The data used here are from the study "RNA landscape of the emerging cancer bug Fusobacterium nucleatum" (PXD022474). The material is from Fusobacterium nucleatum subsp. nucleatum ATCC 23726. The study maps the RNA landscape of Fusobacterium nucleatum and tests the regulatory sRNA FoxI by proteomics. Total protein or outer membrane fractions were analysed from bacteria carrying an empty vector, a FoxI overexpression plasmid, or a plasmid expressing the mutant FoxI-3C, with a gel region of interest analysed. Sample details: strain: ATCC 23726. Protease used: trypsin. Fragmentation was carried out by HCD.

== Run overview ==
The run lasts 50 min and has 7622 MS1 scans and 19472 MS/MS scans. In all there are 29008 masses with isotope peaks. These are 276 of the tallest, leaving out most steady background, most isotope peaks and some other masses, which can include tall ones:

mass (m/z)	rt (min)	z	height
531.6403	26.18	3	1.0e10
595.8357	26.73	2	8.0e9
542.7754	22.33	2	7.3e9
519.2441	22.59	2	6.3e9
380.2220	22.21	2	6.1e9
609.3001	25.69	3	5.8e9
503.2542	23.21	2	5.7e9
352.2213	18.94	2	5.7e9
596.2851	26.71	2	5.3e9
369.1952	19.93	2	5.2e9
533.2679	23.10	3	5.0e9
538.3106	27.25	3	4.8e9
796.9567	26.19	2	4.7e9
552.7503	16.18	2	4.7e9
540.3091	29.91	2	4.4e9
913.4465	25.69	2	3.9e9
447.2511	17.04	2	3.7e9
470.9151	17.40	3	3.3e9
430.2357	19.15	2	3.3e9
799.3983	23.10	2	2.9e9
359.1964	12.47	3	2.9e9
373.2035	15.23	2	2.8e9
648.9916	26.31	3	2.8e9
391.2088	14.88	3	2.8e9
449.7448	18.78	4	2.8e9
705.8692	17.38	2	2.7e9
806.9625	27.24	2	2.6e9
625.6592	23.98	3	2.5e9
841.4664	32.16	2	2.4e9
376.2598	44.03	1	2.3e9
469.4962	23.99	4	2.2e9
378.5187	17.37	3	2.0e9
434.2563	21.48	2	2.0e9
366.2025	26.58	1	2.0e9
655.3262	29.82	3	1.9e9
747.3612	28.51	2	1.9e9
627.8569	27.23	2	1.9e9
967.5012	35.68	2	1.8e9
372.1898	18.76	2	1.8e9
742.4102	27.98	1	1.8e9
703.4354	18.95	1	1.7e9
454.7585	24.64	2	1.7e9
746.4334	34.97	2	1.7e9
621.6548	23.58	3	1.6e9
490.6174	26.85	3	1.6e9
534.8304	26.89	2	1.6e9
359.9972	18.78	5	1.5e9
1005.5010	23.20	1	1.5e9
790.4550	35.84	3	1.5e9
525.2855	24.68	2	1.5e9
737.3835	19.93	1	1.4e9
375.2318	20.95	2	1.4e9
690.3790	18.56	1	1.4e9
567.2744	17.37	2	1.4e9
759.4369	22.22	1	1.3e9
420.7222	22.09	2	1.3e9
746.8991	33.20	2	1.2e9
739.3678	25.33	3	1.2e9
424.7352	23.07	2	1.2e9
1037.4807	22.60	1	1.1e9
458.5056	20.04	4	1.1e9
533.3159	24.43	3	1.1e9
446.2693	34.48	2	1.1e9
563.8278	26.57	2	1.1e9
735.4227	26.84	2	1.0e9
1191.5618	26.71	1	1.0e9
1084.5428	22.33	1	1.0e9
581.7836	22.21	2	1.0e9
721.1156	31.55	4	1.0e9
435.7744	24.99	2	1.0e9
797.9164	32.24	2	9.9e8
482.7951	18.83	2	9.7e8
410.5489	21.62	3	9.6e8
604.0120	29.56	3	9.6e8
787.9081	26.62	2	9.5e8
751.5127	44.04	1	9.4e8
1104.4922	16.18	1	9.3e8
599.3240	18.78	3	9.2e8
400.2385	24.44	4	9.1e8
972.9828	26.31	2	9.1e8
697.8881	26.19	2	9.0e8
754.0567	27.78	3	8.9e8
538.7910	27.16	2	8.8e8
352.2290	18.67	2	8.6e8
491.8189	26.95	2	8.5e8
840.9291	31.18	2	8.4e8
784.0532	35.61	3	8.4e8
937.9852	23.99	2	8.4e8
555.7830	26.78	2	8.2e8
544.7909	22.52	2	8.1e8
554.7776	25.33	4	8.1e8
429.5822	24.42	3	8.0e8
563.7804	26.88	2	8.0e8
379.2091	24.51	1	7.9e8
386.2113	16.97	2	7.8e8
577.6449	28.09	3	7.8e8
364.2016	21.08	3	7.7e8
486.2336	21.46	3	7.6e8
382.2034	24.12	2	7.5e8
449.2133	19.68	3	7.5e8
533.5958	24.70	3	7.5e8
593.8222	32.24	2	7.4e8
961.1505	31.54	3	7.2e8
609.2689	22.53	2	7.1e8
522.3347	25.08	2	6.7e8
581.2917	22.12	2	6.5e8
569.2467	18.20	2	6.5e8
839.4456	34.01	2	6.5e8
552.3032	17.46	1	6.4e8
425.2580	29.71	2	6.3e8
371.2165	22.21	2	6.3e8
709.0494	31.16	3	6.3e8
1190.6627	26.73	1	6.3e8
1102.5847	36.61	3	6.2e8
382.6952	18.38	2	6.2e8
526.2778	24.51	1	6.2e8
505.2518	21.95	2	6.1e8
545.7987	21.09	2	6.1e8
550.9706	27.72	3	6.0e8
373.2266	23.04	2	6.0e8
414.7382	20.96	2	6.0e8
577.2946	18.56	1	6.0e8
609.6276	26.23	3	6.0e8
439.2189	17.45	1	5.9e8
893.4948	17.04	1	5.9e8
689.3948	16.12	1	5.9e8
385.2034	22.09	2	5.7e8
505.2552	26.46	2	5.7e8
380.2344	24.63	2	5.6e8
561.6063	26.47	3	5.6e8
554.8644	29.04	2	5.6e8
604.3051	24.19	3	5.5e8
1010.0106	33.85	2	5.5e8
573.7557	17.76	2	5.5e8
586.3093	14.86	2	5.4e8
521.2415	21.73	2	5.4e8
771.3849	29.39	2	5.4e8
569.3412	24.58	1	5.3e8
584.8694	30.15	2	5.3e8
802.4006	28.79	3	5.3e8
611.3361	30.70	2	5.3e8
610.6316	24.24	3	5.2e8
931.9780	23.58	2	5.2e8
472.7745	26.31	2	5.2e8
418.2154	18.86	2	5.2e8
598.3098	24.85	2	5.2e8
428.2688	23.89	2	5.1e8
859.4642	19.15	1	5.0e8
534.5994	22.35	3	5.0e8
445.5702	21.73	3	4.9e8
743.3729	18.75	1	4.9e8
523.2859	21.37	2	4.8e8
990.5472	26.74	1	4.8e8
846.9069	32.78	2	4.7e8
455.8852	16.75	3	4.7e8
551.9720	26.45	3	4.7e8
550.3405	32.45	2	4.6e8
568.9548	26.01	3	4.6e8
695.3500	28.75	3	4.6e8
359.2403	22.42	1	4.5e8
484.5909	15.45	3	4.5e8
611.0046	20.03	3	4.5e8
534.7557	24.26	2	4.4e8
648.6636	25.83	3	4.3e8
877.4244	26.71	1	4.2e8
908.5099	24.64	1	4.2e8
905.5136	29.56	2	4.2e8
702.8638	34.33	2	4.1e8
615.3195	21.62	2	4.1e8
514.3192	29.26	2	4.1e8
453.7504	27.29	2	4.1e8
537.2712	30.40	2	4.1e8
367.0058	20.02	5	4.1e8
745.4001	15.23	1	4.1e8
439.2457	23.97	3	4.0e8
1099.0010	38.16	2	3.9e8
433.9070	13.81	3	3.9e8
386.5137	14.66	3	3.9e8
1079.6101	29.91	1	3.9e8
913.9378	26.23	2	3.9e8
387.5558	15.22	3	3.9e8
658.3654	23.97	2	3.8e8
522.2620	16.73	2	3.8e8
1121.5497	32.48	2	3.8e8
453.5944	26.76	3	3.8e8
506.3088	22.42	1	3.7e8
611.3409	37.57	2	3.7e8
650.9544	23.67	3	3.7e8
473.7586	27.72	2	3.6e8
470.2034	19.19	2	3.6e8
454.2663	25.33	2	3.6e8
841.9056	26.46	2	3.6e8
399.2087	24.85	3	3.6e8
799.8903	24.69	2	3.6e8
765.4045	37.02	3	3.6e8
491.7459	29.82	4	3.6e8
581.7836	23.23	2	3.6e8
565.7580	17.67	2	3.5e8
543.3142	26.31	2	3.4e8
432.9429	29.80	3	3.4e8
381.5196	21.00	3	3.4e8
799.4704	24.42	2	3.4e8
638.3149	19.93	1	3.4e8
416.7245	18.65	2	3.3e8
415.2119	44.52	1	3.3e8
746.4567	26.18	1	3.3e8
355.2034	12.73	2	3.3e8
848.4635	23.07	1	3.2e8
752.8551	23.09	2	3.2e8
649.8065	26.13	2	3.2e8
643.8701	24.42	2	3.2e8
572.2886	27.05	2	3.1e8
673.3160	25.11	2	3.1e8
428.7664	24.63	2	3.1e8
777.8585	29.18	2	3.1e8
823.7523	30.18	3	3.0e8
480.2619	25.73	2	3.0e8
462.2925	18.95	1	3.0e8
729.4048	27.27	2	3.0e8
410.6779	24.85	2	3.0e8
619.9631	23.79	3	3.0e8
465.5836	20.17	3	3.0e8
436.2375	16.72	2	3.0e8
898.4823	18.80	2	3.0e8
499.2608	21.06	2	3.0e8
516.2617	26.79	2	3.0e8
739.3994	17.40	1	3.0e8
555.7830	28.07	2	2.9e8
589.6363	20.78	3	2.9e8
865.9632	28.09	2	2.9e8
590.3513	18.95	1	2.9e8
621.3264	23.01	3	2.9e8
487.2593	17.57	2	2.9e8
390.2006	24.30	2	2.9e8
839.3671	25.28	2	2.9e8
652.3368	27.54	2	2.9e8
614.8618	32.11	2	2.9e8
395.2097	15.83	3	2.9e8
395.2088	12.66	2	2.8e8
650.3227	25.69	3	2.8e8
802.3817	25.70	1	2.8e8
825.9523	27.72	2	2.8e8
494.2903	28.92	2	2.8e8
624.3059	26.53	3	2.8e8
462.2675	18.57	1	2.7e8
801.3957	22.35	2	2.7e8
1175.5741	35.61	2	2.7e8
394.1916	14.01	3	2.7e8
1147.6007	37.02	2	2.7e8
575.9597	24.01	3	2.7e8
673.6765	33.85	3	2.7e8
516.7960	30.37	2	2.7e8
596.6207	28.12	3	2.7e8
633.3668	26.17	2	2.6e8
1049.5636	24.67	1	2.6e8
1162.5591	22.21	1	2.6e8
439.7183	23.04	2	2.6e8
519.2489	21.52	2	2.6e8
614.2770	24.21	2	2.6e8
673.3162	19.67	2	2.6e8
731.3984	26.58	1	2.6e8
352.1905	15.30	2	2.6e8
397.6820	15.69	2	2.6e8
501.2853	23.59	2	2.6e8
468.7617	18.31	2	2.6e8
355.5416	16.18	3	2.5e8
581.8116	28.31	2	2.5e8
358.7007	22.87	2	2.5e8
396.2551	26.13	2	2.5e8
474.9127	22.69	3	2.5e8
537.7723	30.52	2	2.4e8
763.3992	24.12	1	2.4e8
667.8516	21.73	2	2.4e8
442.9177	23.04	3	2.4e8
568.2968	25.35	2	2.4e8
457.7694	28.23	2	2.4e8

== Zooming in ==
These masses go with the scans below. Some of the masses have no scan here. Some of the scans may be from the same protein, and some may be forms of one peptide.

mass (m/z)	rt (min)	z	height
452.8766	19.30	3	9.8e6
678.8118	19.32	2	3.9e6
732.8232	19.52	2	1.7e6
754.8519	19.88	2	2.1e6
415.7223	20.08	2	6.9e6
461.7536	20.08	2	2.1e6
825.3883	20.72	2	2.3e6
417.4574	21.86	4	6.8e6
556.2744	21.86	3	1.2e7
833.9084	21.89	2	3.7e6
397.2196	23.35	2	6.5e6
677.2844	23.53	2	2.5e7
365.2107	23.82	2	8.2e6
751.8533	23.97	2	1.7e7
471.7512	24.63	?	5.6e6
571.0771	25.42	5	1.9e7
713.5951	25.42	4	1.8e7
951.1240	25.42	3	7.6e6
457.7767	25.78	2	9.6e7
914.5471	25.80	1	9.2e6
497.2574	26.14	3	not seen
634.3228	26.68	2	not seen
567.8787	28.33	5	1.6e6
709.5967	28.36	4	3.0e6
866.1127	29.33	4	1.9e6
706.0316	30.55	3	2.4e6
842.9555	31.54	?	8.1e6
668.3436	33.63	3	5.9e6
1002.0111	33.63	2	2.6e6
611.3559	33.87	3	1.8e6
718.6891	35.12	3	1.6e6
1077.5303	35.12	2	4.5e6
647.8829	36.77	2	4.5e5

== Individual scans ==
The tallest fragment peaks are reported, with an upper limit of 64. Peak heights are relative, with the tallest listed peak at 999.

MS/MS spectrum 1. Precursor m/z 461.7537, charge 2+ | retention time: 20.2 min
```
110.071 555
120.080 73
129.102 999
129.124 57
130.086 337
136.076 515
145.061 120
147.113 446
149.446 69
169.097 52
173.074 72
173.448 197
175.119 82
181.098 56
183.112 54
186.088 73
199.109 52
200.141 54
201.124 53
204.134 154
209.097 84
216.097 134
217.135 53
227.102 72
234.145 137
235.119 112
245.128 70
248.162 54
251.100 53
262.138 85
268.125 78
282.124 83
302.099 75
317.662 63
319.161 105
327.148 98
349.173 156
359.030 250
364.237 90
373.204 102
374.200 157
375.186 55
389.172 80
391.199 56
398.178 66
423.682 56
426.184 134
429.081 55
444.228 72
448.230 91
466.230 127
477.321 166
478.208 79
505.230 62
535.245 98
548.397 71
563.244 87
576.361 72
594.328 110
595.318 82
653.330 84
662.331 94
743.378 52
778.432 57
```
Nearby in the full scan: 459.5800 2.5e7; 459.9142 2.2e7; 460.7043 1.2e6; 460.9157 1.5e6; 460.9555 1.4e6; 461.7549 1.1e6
Interpreted peaks: y(1) +K (147.113), y(2) +G (204.134), y(3) +N(+0.98) (319.161), y(4) +F (466.230), y(5) +K (594.328), b(2) +SG (145.061), b(3) +A (216.097), y(1)-H2O (129.102), y(1)-NH3 (130.086), internal KFN(+0.98) (391.199), imm F (120.080)
Leading candidate: SGAIKFN(+0.98)GK (prob. 0.99)
From: ABC transporter, ATP-binding protein (oppD2, D5RBV0)

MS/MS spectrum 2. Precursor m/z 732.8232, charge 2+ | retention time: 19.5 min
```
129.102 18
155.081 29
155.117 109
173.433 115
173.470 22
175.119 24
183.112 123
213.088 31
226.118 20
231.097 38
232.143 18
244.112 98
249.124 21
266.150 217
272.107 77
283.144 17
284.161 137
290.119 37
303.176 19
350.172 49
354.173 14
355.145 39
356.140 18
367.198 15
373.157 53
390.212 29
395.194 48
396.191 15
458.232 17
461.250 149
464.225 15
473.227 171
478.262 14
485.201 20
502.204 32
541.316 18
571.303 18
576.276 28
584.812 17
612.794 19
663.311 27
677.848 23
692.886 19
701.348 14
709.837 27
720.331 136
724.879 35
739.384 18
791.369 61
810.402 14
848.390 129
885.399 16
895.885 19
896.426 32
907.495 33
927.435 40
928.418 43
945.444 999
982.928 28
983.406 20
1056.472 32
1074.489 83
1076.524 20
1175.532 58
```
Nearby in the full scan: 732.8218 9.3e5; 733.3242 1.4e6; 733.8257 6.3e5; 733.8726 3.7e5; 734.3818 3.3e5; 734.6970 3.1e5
Interpreted peaks: none
Leading candidate: no peptide assigned

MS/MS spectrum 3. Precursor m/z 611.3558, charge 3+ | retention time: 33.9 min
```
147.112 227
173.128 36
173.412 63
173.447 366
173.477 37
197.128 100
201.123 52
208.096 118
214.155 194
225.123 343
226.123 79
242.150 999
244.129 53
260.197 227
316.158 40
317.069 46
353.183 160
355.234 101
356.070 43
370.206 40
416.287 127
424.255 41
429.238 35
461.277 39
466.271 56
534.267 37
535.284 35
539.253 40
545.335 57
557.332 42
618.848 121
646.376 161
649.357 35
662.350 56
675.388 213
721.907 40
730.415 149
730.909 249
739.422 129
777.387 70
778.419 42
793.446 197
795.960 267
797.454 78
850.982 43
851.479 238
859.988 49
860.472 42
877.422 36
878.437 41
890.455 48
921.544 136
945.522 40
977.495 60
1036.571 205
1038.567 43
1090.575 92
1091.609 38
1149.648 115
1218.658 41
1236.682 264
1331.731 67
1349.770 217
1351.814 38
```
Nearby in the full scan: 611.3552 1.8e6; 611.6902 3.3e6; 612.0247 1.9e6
Interpreted peaks: y(1) +K (147.112), y(2) +I (260.197), y(4) +GV (416.287), y(5) +E (545.335), y(6) +T (646.376), y(7) +F (793.446), y(8) +K (921.544), y(8)²⁺ (461.277), y(9) +D (1036.571), y(10) +L (1149.648), y(11) +S (1236.682), y(11)²⁺ (618.848), y(12) +L (1349.770), y(12)²⁺ (675.388), y(13)²⁺ +Q (739.422), y(14)²⁺ +I (795.960), y(15)²⁺ +Q (859.988), b(2) +LQ (242.150), b(3) +I (355.234), y(11)-H2O (1218.658), y(13)-H2O²⁺ (730.415), y(13)-NH3²⁺ (730.909), y(15)-H2O²⁺ (850.982), y(15)-NH3²⁺ (851.479), b(2)-NH3 (225.123), b(4)-NH3 (466.271), b(14)-NH3²⁺ (778.419), a(2) (214.155), internal LS-CO (173.128), internal LS (201.123), internal DK (244.129), internal QIQ (370.206), internal LSLD (429.238)
Leading candidate: LQIQLSLDKFTEGVIK (prob. 0.99)
From: C4-dicarboxylate anaerobic carrier (HMPREF0397_1069, D5RCY4)

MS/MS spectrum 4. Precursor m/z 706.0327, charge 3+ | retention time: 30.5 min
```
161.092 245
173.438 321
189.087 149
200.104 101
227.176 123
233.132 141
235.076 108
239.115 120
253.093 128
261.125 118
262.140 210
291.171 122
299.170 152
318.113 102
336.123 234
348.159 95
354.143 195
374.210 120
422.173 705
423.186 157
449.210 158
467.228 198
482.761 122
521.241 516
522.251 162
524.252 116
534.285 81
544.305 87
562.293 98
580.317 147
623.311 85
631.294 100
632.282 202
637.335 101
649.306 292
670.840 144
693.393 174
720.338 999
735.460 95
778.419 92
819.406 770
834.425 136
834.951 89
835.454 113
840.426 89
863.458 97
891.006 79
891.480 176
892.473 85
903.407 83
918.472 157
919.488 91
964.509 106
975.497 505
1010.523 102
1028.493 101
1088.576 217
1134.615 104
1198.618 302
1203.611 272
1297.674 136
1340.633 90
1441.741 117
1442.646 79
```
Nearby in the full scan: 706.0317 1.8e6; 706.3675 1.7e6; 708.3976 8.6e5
Interpreted peaks: y(2) +DK (262.140), y(3) +C(+57.02) (422.173), y(4) +V (521.241), y(4)²⁺ (261.125), y(5) +Q (649.306), y(6) +A (720.338), y(7) +V (819.406), y(8) +V (918.472), y(9) +G (975.497), y(10) +L (1088.576), y(11) +D (1203.611), y(12)²⁺ +H (670.840), y(17)²⁺ (964.509), b(2) +TS (189.087), b(3) +M(+15.99) (336.123), b(4) +L (449.210), b(5) +L (562.293), b(11) (1198.618), b(12) +V (1297.674), y(5)-H2O (631.294), y(5)-NH3 (632.282), b(3)-H2O (318.113), b(11)-CH4SO (1134.615), a(2) (161.092), internal AQ (200.104), internal LL (227.176), internal SM(+15.99) (235.076), internal TH (239.115), internal HD (253.093), internal VAQ (299.170), internal SM(+15.99)L (348.159), internal THD (354.143), internal M(+15.99)LL (374.210), internal ITHD (467.228)
Leading candidate: TSM(+15.99)LLITHDLGVVAQVC(+57.02)DK (prob. 0.99)
From: ABC transporter, ATP-binding protein (oppD2, D5RBV0)

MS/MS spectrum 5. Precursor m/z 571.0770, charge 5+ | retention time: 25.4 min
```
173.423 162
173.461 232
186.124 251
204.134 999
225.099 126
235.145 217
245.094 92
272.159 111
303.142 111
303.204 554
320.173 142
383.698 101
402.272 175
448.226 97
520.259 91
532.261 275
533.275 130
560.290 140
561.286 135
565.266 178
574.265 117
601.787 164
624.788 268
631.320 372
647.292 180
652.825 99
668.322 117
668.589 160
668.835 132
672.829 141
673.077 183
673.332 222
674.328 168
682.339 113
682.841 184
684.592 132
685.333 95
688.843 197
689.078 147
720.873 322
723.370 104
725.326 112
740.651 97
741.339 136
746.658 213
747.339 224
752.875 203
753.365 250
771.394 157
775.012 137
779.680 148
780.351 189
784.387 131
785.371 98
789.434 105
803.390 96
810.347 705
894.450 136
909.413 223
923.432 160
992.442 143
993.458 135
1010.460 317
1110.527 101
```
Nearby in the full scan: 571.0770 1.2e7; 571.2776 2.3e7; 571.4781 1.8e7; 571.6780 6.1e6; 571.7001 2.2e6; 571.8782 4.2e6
Interpreted peaks: y(2) +GK (204.134), y(3) +V (303.204), y(4) +V (402.272), y(13)²⁺ (752.875), y(14)²⁺ +T (803.390), b(5) (631.320), b(7) +YD (909.413), b(11)²⁺ (674.328), b(19)³⁺ (779.680), y(2)-H2O (186.124), y(13)-CH4SO²⁺ (720.873), y(14)-CH4SO²⁺ (771.394), b(16)-H2O²⁺ (993.458), a(2) (235.145)
Leading candidate: VYRPDYDISHTPM(+15.99)FHQM(+15.99)EGLVVGK (prob. 0.90)
From: Phenylalanine--tRNA ligase alpha subunit (pheS, Q8RHB4)

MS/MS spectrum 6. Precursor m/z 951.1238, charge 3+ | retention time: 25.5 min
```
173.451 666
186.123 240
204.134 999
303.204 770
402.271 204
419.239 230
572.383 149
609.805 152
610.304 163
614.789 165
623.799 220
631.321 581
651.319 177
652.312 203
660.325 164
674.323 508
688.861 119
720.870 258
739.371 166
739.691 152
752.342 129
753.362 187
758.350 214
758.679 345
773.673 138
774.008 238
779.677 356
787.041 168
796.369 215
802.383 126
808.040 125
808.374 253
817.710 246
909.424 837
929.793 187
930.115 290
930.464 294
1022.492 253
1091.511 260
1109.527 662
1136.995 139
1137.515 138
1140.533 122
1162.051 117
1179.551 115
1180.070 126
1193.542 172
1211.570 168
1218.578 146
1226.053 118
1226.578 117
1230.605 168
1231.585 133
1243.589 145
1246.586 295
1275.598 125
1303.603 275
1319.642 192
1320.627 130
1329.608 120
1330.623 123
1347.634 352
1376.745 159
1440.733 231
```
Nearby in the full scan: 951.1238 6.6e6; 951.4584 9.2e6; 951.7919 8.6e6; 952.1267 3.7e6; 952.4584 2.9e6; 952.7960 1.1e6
Same neutral mass as scan 5, at another charge and at about the same time. Shared peaks include scan 5's b(5), b(7), b(11)²⁺, y(2), y(3) and y(4).
Interpreted peaks: y(2) +GK (204.134), y(3) +V (303.204), y(4) +V (402.271), y(6) +GL (572.383), b(3) +VYR (419.239), b(5) +PD (631.321), b(7) +YD (909.424), b(8) +I (1022.492), b(9) +S (1109.527), b(10) +H (1246.586), b(10)²⁺ (623.799), b(11) +T (1347.634), b(11)²⁺ (674.323), b(13)²⁺ +PM(+15.99) (796.369), y(2)-H2O (186.123), y(13)-CH4SO (1440.733), b(9)-H2O (1091.511), b(10)-H2O²⁺ (614.789), b(11)-H2O (1329.608), b(11)-NH3 (1330.623), a(11) (1319.642), p-CH4SO³⁺ (929.793)
Leading candidate: VYRPDYDISHTPM(+15.99)FHQM(+15.99)EGLVVGK (prob. 0.99)
From: Phenylalanine--tRNA ligase alpha subunit (pheS, Q8RHB4)

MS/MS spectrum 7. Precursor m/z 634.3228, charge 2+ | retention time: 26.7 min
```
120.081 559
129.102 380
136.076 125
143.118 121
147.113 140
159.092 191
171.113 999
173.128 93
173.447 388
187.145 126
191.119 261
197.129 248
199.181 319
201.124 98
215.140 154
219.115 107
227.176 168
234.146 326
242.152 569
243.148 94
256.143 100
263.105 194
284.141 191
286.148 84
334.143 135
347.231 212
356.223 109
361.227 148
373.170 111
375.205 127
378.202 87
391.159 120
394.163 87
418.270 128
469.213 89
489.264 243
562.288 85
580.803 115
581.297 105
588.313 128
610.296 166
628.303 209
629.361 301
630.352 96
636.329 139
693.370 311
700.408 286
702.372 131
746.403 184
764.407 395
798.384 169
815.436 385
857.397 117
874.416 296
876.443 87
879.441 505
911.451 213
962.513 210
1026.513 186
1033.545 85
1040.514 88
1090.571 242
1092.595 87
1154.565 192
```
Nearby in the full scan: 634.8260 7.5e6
Interpreted peaks: y(1) +K (147.113), y(2) +S (234.146), y(3) +L (347.231), y(4) +A (418.270), y(6) +M(+15.99)A (636.329), y(7) +G (693.370), y(8) +A (764.407), y(9) +D (879.441), y(10) +F (1026.513), y(12) +GA (1154.565), b(2) +IG (171.113), b(3) +A (242.152), y(1)-H2O (129.102), y(7)-CH4SO (629.361), y(8)-CH4SO (700.408), y(8)-H2O (746.403), y(9)-CH4SO (815.436), y(11)-CH4SO (1033.545), a(2) (143.118), internal AFD (334.143), imm F (120.081)
Leading candidate: IGAFDAGM(+15.99)AALSK (prob. 0.99)
From: C4-dicarboxylate anaerobic carrier (HMPREF0397_1069, D5RCY4)

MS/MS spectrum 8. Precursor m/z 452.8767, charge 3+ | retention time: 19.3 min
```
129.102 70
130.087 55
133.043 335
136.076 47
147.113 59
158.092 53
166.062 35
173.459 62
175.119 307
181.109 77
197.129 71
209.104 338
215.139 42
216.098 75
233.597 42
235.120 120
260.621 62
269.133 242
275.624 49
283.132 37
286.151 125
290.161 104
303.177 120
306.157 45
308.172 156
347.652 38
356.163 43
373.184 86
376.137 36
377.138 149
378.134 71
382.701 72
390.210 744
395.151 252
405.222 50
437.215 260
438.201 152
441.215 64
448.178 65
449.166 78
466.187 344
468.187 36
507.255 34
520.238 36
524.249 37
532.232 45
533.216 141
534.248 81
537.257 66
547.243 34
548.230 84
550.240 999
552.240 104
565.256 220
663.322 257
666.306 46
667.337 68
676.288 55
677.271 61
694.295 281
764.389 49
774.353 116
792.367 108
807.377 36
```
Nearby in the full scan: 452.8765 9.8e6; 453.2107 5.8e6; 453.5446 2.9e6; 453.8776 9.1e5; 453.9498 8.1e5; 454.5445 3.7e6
Interpreted peaks: y(1) +R (175.119), y(2) +Q (303.177), y(3) +S (390.210), y(4) +C(+57.02) (550.240), y(4)²⁺ (275.624), y(5) +L (663.322), y(6) +E (792.367), b(3) +C(+57.02)PH (395.151), b(4) +A (466.187), b(4)²⁺ (233.597), b(5) +V (565.256), b(5)²⁺ (283.132), b(6) +E (694.295), b(6)²⁺ (347.652), b(7) +L (807.377), y(1)-NH3 (158.092), y(2)-NH3 (286.151), y(3)-NH3 (373.184), y(4)-H2O (532.232), y(4)-NH3 (533.216), y(6)-H2O (774.353), y(7)-H2O²⁺ (437.215), b(3)-H2O (377.138), b(4)-H2O (448.178), b(5)-H2O (547.243), b(6)-H2O (676.288), a(1) (133.043), a(5) (537.257), a(6) (666.306), internal HA-CO (181.109), internal HA (209.104), internal SQ (216.098), internal PH (235.120), internal PHA (306.157), internal HAV (308.172), internal PHAV (405.222)
Leading candidate: C(+57.02)PHAVELC(+57.02)SQR (prob. 0.99)
From: ABC transporter, ATP-binding protein (oppD2, D5RBV0)

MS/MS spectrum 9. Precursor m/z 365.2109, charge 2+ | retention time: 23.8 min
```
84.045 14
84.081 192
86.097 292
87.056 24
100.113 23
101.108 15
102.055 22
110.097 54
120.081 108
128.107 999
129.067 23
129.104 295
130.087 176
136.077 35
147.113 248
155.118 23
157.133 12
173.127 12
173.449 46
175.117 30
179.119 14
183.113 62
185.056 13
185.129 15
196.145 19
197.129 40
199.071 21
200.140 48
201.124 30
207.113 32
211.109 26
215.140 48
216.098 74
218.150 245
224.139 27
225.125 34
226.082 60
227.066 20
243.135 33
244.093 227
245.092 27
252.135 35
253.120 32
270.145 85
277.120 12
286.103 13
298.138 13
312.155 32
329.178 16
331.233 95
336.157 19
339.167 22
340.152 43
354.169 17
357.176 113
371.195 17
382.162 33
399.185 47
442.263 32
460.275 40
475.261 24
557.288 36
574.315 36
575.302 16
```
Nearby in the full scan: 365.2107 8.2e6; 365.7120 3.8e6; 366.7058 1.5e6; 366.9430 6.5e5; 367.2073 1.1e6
Interpreted peaks: none
Leading candidate: unassigned

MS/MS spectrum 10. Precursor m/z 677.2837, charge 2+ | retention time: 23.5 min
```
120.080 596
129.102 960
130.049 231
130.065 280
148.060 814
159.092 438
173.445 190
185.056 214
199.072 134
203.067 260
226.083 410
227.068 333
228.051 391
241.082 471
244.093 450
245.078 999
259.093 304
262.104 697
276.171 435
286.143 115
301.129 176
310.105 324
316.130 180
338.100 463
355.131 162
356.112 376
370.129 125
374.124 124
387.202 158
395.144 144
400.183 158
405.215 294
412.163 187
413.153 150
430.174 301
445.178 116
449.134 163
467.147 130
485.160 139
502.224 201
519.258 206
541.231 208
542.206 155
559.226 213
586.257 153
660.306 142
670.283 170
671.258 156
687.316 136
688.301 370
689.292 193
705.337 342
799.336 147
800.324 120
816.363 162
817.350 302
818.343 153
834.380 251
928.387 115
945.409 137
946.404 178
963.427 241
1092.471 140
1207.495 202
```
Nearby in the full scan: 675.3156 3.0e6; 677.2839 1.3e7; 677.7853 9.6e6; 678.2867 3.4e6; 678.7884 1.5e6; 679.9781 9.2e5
Interpreted peaks: y(1) +E (148.060), y(2) +N (262.104), b(2) +FK (276.171), b(3) +E (405.215), b(4) +N (519.258), b(5) +W (705.337), b(6) +E (834.380), b(7) +E (963.427), b(8) +E (1092.471), y(1)-H2O (130.049), y(2)-H2O (244.093), y(2)-NH3 (245.078), y(3)-NH3 (374.124), b(3)-H2O (387.202), b(6)-H2O (816.363), b(6)-NH3 (817.350), b(7)-H2O (945.409), b(7)-NH3 (946.404), internal EE-H2O (241.082), internal EE (259.093), internal NW (301.129), internal WE (316.130), internal ENW-H2O (412.163), internal ENW (430.174), imm F (120.080), imm W (159.092)
Leading candidate: FKENWEEENE (prob. 0.99)
From: ABC transporter, ATP-binding protein (oppD2, D5RBV0)

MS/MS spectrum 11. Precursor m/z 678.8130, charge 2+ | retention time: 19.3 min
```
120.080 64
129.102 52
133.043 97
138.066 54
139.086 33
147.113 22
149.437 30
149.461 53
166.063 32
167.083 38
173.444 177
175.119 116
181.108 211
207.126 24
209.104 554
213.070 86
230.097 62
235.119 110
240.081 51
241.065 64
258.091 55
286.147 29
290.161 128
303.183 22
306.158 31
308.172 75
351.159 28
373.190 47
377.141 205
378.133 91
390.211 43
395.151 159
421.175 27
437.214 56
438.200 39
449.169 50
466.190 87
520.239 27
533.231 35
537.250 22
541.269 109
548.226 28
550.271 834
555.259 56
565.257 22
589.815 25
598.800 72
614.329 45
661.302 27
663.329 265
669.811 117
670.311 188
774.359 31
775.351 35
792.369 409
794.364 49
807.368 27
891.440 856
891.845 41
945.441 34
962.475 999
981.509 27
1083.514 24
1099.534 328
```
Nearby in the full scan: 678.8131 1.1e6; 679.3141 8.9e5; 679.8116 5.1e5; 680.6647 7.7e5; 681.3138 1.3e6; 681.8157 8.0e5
Same neutral mass as scan 8, at another charge and at about the same time. The peaks in common include that scan's b(3), b(4), b(5), y(1), y(3), y(5) and y(6).
Interpreted peaks: y(1) +R (175.119), y(3) +SQ (390.211), y(5) +LC(+57.02) (663.329), y(6) +E (792.369), y(7) +V (891.440), y(8) +A (962.475), y(9) +H (1099.534), y(9)²⁺ (550.271), y(10)²⁺ +P (598.800), b(2) +C(+57.02)P (258.091), b(3) +H (395.151), b(4) +A (466.190), b(5) +V (565.257), y(6)-H2O (774.359), y(6)-NH3 (775.351), y(7)-H2O²⁺ (437.214), y(8)-NH3 (945.441), y(9)-H2O²⁺ (541.269), b(2)-H2O (240.081), b(3)-H2O (377.141), a(1) (133.043), a(2) (230.097), p-H2O²⁺ (669.811), internal HA-CO (181.108), internal PH-CO (207.126), internal HA (209.104), internal PH (235.119), internal PHA (306.158), internal HAV (308.172), p-H2O²⁺ M+1 (670.311)
Leading candidate: C(+57.02)PHAVELC(+57.02)SQR (prob. 0.99)
From: ABC transporter, ATP-binding protein (oppD2, D5RBV0)

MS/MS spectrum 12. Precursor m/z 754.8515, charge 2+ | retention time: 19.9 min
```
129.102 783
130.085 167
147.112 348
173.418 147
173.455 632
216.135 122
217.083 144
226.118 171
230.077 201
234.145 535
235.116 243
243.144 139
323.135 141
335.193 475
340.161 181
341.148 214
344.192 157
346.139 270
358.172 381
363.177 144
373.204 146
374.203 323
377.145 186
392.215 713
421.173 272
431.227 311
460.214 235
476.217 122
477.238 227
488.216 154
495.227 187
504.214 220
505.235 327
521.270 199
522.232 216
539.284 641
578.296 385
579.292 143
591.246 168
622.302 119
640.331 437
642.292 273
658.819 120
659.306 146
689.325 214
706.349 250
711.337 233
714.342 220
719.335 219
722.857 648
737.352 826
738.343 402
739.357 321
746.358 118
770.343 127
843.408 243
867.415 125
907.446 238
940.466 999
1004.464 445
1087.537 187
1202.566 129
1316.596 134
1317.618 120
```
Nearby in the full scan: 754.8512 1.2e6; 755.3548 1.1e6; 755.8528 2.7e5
Interpreted peaks: y(1) +K (147.112), y(5) (495.227), y(6) +F (642.292), y(7) +Q (770.343), y(9) +PH (1004.464), b(2) +KN (243.144), b(3) +D (358.172), b(4) +F (505.235), b(6) +PH (739.357), b(7) +Q (867.415), y(1)-H2O (129.102), y(1)-NH3 (130.085), y(4)-CH4SO (344.192), y(5)-CH4SO (431.227), y(6)-CH4SO (578.296), y(7)-CH4SO (706.349), y(8)-CH4SO (843.408), y(9)-CH4SO (940.466), y(10)-CH4SO (1087.537), y(11)-CH4SO (1202.566), y(12)-CH4SO (1316.596), b(2)-NH3 (226.118), b(3)-H2O (340.161), b(3)-NH3 (341.148), b(4)-NH3 (488.216)
Leading candidate: KNDFPHQFSGGM(+15.99)K (prob. 0.99)
From: ABC transporter, ATP-binding protein (oppD2, D5RBV0)

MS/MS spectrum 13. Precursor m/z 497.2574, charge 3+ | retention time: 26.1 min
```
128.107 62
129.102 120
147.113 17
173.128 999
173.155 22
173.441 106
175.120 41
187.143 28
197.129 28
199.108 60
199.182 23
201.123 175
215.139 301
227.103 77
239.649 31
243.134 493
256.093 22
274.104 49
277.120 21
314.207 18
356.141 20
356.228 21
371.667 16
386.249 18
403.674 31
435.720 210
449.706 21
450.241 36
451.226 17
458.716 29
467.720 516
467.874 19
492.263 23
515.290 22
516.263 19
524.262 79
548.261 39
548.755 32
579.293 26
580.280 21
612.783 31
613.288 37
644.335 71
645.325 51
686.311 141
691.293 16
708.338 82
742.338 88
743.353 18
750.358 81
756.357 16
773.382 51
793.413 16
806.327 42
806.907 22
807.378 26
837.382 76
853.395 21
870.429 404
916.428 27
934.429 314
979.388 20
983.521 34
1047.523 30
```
Interpreted peaks: y(1) +K (147.113), y(4) +EM(+15.99)R (579.293), y(5) +E (708.338), y(6) +E (837.382), y(7) +P (934.429), y(7)²⁺ (467.720), y(8) +I (1047.523), y(8)²⁺ (524.262), y(10)²⁺ +LE (645.325), b(2) +SI (201.123), b(3) +L (314.207), y(1)-H2O (129.102), y(3)-CH4SO (386.249), y(5)-CH4SO (644.335), y(6)-CH4SO (773.382), y(7)-CH4SO (870.429), y(7)-H2O (916.428), y(7)-CH4SO²⁺ (435.720), y(7)-H2O²⁺ (458.716), y(8)-CH4SO (983.521), y(8)-CH4SO²⁺ (492.263), a(2) (173.128), internal PE-CO (199.108), internal LE-CO (215.139), internal PE (227.103), internal LE (243.134)
Leading candidate: SILEIPEEEM(+15.99)RK (prob. 0.99)
From: ABC transporter, ATP-binding protein (oppD2, D5RBV0)

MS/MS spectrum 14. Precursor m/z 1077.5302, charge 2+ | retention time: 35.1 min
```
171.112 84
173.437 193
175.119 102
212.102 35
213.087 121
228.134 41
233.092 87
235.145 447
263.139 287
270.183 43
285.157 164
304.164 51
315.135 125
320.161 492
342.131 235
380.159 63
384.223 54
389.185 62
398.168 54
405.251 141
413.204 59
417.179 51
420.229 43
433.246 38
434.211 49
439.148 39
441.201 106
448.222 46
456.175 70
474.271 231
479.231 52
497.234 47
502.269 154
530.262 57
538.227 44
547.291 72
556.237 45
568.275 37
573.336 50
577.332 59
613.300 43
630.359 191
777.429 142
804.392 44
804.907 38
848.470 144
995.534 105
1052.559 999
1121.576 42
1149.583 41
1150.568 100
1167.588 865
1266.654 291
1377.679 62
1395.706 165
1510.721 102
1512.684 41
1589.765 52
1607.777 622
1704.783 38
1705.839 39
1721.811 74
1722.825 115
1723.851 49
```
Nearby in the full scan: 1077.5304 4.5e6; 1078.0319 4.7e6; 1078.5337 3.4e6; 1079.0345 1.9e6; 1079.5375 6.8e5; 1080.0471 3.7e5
Interpreted peaks: y(1) +R (175.119), y(2) +E (304.164), y(4) +GI (474.271), y(5) +V (573.336), y(6) +G (630.359), y(7) +F (777.429), y(8) +A (848.470), y(9) +F (995.534), y(10) +G (1052.559), y(11) +N(+0.98) (1167.588), y(12) +V (1266.654), y(13) +E (1395.706), y(14) +D (1510.721), y(15) +P (1607.777), y(15)²⁺ (804.392), y(16) +N (1721.811), b(2) +YV (263.139), b(3) +G (320.161), b(4) +L (433.246), b(5) +N (547.291), y(11)-H2O (1149.583), y(11)-NH3 (1150.568), y(13)-H2O (1377.679), y(15)-H2O (1589.765), y(16)-NH3 (1704.783), b(5)-NH3 (530.262), a(2) (235.145), a(4) (405.251), internal GL (171.112), internal NP (212.102), internal PD (213.087), internal LN (228.134), internal VGL (270.183), internal GLN (285.157), internal PDE (342.131), internal VGLN (384.223), internal PDEV (441.201), internal NPDE (456.175), y(16) M+1 (1722.825)
Leading candidate: YVGLNPDEVN(+0.98)GFAFGVGIER (prob. 0.99)
From: Phenylalanine--tRNA ligase alpha subunit (pheS, Q8RHB4)

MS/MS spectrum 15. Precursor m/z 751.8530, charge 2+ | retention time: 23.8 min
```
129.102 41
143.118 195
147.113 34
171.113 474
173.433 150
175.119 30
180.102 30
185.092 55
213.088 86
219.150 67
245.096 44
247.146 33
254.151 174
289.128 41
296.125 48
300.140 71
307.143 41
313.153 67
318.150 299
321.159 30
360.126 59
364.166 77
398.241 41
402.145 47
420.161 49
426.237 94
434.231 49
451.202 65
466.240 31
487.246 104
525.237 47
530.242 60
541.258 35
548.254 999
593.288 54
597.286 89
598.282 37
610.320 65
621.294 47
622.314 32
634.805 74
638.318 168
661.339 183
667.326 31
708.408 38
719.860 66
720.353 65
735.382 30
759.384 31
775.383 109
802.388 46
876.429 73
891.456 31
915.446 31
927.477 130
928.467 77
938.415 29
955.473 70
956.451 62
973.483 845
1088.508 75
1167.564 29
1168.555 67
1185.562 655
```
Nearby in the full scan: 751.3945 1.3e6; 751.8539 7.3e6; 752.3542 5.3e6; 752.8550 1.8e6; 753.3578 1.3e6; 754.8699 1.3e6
Interpreted peaks: y(1) +K (147.113), y(2) +C(+57.02) (307.143), y(3) +G (364.166), y(4) +S (451.202), y(5) +P (548.254), y(6) +L (661.339), y(7) +N (775.383), y(8) +T (876.429), y(9) +P (973.483), y(9)²⁺ (487.246), y(10) +D (1088.508), y(11) +P (1185.562), y(11)²⁺ (593.288), b(2) +GL (171.113), b(3) +M(+15.99) (318.150), b(9) (955.473), y(1)-H2O (129.102), y(5)-H2O (530.242), y(9)-NH3 (956.451), y(11)-H2O (1167.564), y(11)-NH3 (1168.555), b(3)-CH4SO (254.151), b(3)-H2O (300.140), a(2) (143.118), p-CH4SO²⁺ (719.860), internal PS (185.092), internal PD (213.088), internal M(+15.99)P (245.096), internal PTN (313.153), internal M(+15.99)PD (360.126), internal PSGC(+57.02) (402.145), internal PTNL (426.237), internal PDPTN (525.237), internal PTNLPS (610.320), internal PDPTNL (638.318)
Leading candidate: GLM(+15.99)PDPTNLPSGC(+57.02)K (prob. 0.99)
From: ABC transporter, ATP-binding protein (oppD2, D5RBV0)

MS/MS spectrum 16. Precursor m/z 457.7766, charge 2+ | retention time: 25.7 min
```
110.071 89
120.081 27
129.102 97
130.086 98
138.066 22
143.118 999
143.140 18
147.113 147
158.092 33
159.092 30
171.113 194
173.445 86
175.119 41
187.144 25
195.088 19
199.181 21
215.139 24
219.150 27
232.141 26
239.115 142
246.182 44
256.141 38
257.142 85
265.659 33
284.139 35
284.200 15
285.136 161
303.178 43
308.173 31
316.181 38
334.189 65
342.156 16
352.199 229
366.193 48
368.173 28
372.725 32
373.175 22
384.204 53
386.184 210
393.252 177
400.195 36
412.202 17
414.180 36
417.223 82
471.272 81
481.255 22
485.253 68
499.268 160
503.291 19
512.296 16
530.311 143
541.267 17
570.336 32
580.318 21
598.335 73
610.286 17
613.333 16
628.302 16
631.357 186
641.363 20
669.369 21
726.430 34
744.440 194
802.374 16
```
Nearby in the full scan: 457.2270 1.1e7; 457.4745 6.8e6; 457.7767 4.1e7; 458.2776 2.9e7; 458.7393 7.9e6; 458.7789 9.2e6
Interpreted peaks: y(1) +K (147.113), y(2) +V (246.182), y(3) +F (393.252), y(4) +H (530.311), y(4)²⁺ (265.659), y(5) +T (631.357), y(5)²⁺ (316.181), y(6) +L (744.440), y(6)²⁺ (372.725), b(2) +GI (171.113), b(3) +L (284.200), b(6) +THF (669.369), y(1)-H2O (129.102), y(1)-NH3 (130.086), y(4)-H2O (512.296), y(4)-NH3²⁺ (257.142), y(6)-H2O (726.430), a(2) (143.118), internal LT-CO (187.144), internal LT (215.139), internal TH (239.115), internal HF (285.136), internal LTH-H2O (334.189), internal LTH (352.199), internal THF-H2O (368.173), internal HFV (384.204), internal THF (386.184), internal THFV (485.253), internal LTHF (499.268), imm H (110.071), imm F (120.081)
Leading candidate: GILTHFVK (prob. 0.99)
From: Phenylalanine--tRNA ligase alpha subunit (pheS, Q8RHB4)

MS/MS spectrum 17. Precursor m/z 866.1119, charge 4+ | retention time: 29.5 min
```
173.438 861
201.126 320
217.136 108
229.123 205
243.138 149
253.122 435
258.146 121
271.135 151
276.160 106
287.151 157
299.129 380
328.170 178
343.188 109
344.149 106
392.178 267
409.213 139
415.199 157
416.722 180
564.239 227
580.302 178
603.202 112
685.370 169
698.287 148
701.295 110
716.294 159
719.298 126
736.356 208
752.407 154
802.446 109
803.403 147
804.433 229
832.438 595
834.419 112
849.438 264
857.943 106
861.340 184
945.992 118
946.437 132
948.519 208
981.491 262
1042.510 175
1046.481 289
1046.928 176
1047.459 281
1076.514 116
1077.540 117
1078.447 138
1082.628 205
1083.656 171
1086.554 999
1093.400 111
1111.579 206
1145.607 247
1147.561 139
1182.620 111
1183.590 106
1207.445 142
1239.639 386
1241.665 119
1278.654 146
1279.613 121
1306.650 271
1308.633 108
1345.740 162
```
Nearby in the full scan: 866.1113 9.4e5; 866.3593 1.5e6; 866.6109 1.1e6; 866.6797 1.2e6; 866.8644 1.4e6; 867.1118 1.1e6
Interpreted peaks: y(3) +GC(+57.02)R (392.178), y(6) +HGD (701.295), b(5) (685.370), b(5)²⁺ (343.188), b(5)³⁺ (229.123), b(6) +F (832.438), b(6)²⁺ (416.722), b(10) (1306.650), b(2)-NH3 (287.151), b(9)-H2O²⁺ (580.302), a(10) (1278.654)
Leading candidate: FRPHFFPFTEPSAEM(+15.99)DVEC(+57.02)M(+15.99)IC(+57.02)HGDGC(+57.02)R (prob. 0.60)
From: Phenylalanine--tRNA ligase alpha subunit (pheS, Q8RHB4), if the peptide is right

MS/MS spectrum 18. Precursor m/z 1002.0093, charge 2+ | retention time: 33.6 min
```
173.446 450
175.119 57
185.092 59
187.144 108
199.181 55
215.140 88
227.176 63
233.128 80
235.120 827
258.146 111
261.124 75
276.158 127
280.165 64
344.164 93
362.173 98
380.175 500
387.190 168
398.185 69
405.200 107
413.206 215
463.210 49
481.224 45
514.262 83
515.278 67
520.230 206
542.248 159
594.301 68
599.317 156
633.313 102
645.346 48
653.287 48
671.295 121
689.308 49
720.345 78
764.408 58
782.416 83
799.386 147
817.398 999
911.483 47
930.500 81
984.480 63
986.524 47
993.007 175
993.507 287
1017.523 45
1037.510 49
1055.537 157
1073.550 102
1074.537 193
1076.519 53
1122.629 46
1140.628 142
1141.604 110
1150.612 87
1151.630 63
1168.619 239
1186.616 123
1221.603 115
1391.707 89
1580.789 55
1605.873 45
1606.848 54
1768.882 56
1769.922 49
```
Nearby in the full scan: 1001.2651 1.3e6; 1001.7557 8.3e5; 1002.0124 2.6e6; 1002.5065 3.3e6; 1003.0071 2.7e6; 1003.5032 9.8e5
Interpreted peaks: y(2) +EK (276.158), y(3) +E (405.200), y(4) +D (520.230), y(5) +L (633.313), y(6) +S (720.345), y(7) +P (817.398), y(9) +SI (1017.523), y(10) +G (1074.537), y(11) +F (1221.603), y(13) +GL (1391.707), b(2) +HP (235.120), b(3) +Y (398.185), b(7) (782.416), b(9) +FG (986.524), b(10) +S (1073.550), b(11) +I (1186.616), y(2)-H2O (258.146), y(3)-H2O (387.190), y(7)-H2O (799.386), b(3)-H2O (380.175), b(4)-H2O (481.224), b(5)-H2O (594.301), b(7)-H2O (764.408), b(8)-H2O (911.483), b(10)-H2O (1055.537), b(11)-H2O (1168.619), p-H2O²⁺ (993.007), p-NH3²⁺ (993.507), internal PS (185.092), internal TL-CO (187.144), internal TL (215.140), internal PY-CO (233.128), internal PY (261.124), internal PYT-H2O (344.164), internal PYT (362.173), internal PSLD (413.206), internal PSLDE (542.248), internal PSLDEE (671.295)
Leading candidate: HPYTLGLFGSIPSLDEEK (prob. 0.99)
From: ABC transporter, ATP-binding protein (oppD2, D5RBV0)

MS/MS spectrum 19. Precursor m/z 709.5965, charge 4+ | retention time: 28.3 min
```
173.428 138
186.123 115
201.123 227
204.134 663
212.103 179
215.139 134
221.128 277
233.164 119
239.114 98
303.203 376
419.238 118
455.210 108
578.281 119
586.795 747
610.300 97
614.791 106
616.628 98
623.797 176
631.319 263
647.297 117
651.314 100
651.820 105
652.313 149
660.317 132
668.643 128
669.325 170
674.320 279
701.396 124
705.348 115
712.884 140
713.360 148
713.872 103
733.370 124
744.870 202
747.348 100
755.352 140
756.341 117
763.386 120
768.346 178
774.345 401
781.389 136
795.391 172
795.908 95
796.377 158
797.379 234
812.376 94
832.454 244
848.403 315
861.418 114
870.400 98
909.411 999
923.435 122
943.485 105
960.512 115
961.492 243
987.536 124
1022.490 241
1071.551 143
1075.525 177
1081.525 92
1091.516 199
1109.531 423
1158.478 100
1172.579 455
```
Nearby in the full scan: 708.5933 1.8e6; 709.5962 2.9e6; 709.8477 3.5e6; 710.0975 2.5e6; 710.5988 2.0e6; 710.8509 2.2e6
Against scan 5, the neutral mass is about 15.99 Da lighter. The peaks in common include that scan's b(5), b(7), b(11)²⁺, y(2) and y(3). Moved by the same mass, divided by the ion's charge: that scan's b(19)³⁺ to 774.345, y(13)²⁺ to 744.870, y(14)²⁺ to 795.391.
Interpreted peaks: y(2) +GK (204.134), y(3) +V (303.203), y(8) (832.454), y(9) +Q (960.512), y(13)²⁺ (744.870), y(14)²⁺ +T (795.391), b(3) +VYR (419.238), b(5) +PD (631.319), b(7) +YD (909.411), b(7)²⁺ (455.210), b(8) +I (1022.490), b(9) +S (1109.531), b(10)²⁺ +H (623.797), b(11)²⁺ +T (674.320), b(13)²⁺ +PM(+15.99) (796.377), b(16)³⁺ +FHQ (668.643), b(19)³⁺ +MEG (774.345), y(2)-H2O (186.123), y(9)-NH3 (943.485), b(9)-H2O (1091.516), b(10)-H2O²⁺ (614.791), a(9) (1081.525), p-NH3⁴⁺ (705.348), internal IS (201.123), internal HT (239.114)
Leading candidate: VYRPDYDISHTPM(+15.99)FHQMEGLVVGK (prob. 0.98)
From: Phenylalanine--tRNA ligase alpha subunit (pheS, Q8RHB4)

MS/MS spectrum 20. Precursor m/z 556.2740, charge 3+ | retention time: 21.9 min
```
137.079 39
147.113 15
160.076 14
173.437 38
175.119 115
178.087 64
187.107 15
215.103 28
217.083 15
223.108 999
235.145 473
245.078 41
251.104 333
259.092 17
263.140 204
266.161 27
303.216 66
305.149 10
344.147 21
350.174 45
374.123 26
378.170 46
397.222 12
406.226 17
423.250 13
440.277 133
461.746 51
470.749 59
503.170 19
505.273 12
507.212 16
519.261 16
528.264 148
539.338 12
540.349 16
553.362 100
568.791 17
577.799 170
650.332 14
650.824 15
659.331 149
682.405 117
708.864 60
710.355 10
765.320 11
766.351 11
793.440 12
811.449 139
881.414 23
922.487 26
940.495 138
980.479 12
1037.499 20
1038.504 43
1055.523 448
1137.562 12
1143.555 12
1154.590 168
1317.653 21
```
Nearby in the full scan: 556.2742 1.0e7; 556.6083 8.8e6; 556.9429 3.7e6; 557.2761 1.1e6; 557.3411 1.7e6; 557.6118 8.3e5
Interpreted peaks: y(1) +R (175.119), y(2) +K (303.216), y(3) +H (440.277), y(4) +I (553.362), y(5) +E (682.405), y(6) +E (811.449), y(6)²⁺ (406.226), y(7) +E (940.495), y(7)²⁺ (470.749), y(8) +D (1055.523), y(8)²⁺ (528.264), y(9) +V (1154.590), y(9)²⁺ (577.799), y(10) +Y (1317.653), y(10)²⁺ (659.331), y(11)²⁺ +V (708.864), b(2) +SY (251.104), b(3) +V (350.174), y(3)-NH3 (423.250), y(6)-H2O (793.440), y(6)-H2O²⁺ (397.222), y(7)-H2O (922.487), y(7)-H2O²⁺ (461.746), y(8)-H2O²⁺ (519.261), y(9)-NH3 (1137.562), y(9)-H2O²⁺ (568.791), y(10)-H2O²⁺ (650.332), y(10)-NH3²⁺ (650.824), a(2) (223.108), internal VD-CO (187.107), internal VD (215.103), internal DE-CO (217.083), internal YV-CO (235.145), internal DE (245.078), internal EE (259.092), internal YV (263.140), internal HK (266.161), internal VDE (344.147), internal DEE (374.123), internal YVD (378.170), internal DEEE (503.170), internal YVDE (507.212)
Leading candidate: SYVYVDEEEIHKR (prob. 0.99)
From: C4-dicarboxylate anaerobic carrier (HMPREF0397_1069, D5RCY4)

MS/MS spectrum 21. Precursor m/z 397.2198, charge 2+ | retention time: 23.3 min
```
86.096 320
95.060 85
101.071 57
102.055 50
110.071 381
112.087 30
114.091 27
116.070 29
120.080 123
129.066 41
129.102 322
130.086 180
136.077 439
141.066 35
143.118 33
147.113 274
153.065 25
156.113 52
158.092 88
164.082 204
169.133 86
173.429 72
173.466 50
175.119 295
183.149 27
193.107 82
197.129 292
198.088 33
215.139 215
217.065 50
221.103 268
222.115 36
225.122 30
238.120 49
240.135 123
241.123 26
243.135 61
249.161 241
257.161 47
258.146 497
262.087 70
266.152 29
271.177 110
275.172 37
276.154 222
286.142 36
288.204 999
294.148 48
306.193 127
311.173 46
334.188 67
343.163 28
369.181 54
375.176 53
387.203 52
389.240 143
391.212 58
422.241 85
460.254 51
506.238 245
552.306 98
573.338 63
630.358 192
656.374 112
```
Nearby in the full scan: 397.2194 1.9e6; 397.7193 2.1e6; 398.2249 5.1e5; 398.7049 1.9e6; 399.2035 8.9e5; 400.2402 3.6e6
Interpreted peaks: y(1) +R (175.119), y(2) +L (288.204), y(4) +GD (460.254), y(5) +I (573.338), y(6) +G (630.358), b(1) +(+26.02)-H (164.082), b(2) +G (221.103), b(3) +I (334.188), b(4) +G (391.212), b(5) +D (506.238), y(1)-NH3 (158.092), y(2)-NH3 (271.177), y(4)-NH3²⁺ (222.115), a(2) (193.107), a(3) (306.193), internal IGD (286.142), internal GIGD (343.163), imm L/I (86.096), imm H (110.071), imm R-NH3 (112.087)
Leading candidate: (+26.02)-HGIGDLR (prob. 0.85)
From: Phenylalanine--tRNA ligase alpha subunit (pheS, Q8RHB4)

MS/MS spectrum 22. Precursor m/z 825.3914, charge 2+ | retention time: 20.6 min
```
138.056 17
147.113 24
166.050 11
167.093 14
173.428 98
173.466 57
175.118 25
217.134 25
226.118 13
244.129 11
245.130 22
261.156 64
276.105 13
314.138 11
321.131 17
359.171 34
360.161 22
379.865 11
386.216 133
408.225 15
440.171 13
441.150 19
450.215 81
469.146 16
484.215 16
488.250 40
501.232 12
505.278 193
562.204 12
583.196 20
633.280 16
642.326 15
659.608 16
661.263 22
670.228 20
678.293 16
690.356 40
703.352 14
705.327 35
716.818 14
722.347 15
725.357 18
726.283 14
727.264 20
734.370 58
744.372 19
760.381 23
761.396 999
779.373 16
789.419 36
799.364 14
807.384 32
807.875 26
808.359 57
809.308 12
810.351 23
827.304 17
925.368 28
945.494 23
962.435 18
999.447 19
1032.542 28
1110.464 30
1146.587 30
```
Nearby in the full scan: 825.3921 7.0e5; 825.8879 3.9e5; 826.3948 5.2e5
Interpreted peaks: none
Leading candidate: unassigned

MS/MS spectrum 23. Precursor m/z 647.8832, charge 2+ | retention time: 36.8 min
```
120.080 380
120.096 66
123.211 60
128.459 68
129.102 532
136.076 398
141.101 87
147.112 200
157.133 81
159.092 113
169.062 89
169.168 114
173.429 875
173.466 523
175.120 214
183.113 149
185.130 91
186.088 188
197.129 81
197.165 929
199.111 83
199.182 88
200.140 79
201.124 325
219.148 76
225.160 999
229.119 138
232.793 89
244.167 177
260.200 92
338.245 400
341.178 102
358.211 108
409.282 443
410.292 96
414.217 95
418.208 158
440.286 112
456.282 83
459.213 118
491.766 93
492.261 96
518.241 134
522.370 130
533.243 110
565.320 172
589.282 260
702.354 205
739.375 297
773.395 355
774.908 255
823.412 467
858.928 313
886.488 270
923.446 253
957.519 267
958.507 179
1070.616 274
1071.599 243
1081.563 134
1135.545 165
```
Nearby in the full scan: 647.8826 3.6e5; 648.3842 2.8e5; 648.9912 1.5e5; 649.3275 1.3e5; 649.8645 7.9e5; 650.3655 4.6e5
Interpreted peaks: y(1) +K (147.112), y(2) +P (244.167), y(3) +N (358.211), y(4) +C(+57.02) (518.241), y(5) +A (589.282), y(6) +L (702.354), y(7) +A (773.395), y(8) +I (886.488), y(9) +A (957.519), y(10) +I (1070.616), b(2) +(+26.02)-VV (225.160), b(3) +I (338.245), b(4) +A (409.282), b(5) +I (522.370), y(1)-H2O (129.102), y(3)-NH3 (341.178), a(2) (197.165)
Leading candidate: (+26.02)-VVIAIALAC(+57.02)NPK (prob. 0.90)
From: ABC transporter, ATP-binding protein (oppD2, D5RBV0)

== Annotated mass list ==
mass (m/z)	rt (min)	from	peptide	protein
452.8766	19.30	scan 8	C(+57.02)PHAVELC(+57.02)SQR	oppD2
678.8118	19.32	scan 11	C(+57.02)PHAVELC(+57.02)SQR	oppD2
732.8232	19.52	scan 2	unknown	-
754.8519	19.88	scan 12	KNDFPHQFSGGM(+15.99)K	oppD2
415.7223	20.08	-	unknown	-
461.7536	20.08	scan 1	SGAIKFN(+0.98)GK	oppD2
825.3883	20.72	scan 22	unknown	-
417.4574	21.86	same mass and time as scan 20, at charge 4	SYVYVDEEEIHKR	C4-dicarboxylate anaerobic carrier (D5RCY4)
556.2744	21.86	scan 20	SYVYVDEEEIHKR	C4-dicarboxylate anaerobic carrier (D5RCY4)
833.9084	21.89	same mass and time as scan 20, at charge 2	SYVYVDEEEIHKR	C4-dicarboxylate anaerobic carrier (D5RCY4)
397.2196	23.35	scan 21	(+26.02)-HGIGDLR	pheS
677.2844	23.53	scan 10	FKENWEEENE	oppD2
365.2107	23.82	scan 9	unknown	-
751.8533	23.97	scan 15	GLM(+15.99)PDPTNLPSGC(+57.02)K	oppD2
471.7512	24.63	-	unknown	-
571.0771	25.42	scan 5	VYRPDYDISHTPM(+15.99)FHQM(+15.99)EGLVVGK	pheS
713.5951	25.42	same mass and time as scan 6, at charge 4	VYRPDYDISHTPM(+15.99)FHQM(+15.99)EGLVVGK	pheS
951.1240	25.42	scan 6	VYRPDYDISHTPM(+15.99)FHQM(+15.99)EGLVVGK	pheS
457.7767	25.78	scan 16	GILTHFVK	pheS
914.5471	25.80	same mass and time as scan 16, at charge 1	GILTHFVK	pheS
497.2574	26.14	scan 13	SILEIPEEEM(+15.99)RK	oppD2
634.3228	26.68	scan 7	IGAFDAGM(+15.99)AALSK	C4-dicarboxylate anaerobic carrier (D5RCY4)
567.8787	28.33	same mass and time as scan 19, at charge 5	VYRPDYDISHTPM(+15.99)FHQMEGLVVGK	pheS
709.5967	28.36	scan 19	VYRPDYDISHTPM(+15.99)FHQMEGLVVGK	pheS
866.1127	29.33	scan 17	FRPHFFPFTEPSAEM(+15.99)DVEC(+57.02)M(+15.99)IC(+57.02)HGDGC(+57.02)R (uncertain)	pheS, if the peptide is right
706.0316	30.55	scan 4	TSM(+15.99)LLITHDLGVVAQVC(+57.02)DK	oppD2
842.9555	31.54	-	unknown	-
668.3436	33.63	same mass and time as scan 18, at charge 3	HPYTLGLFGSIPSLDEEK	oppD2
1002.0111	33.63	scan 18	HPYTLGLFGSIPSLDEEK	oppD2
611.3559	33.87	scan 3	LQIQLSLDKFTEGVIK	C4-dicarboxylate anaerobic carrier (D5RCY4)
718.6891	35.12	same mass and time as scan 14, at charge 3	YVGLNPDEVN(+0.98)GFAFGVGIER	pheS
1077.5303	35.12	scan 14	YVGLNPDEVN(+0.98)GFAFGVGIER	pheS
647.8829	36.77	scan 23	(+26.02)-VVIAIALAC(+57.02)NPK	oppD2

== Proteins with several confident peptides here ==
- Scans 1, 4, 8, 10, 11, 12, 13, 15, 18 and 23: 9 peptides of ABC transporter, ATP-binding protein (oppD2, D5RBV0). These scans cover residues 69-89, 149-161, 164-175, 207-225, 249-266, 274-287, 292-302 and 326-335 of its 335 residues.
- Scans 3, 7 and 20: 3 peptides of C4-dicarboxylate anaerobic carrier (HMPREF0397_1069, D5RCY4). These scans cover residues 71-86, 139-151 and 271-283 of its 505 residues.
- Scans 5, 6, 14, 16, 19 and 21: 4 peptides of Phenylalanine--tRNA ligase alpha subunit (pheS, Q8RHB4). These scans cover residues 194-217, 226-233, 293-312 and 318-324 of its 338 residues. Scan 17 may belong here too.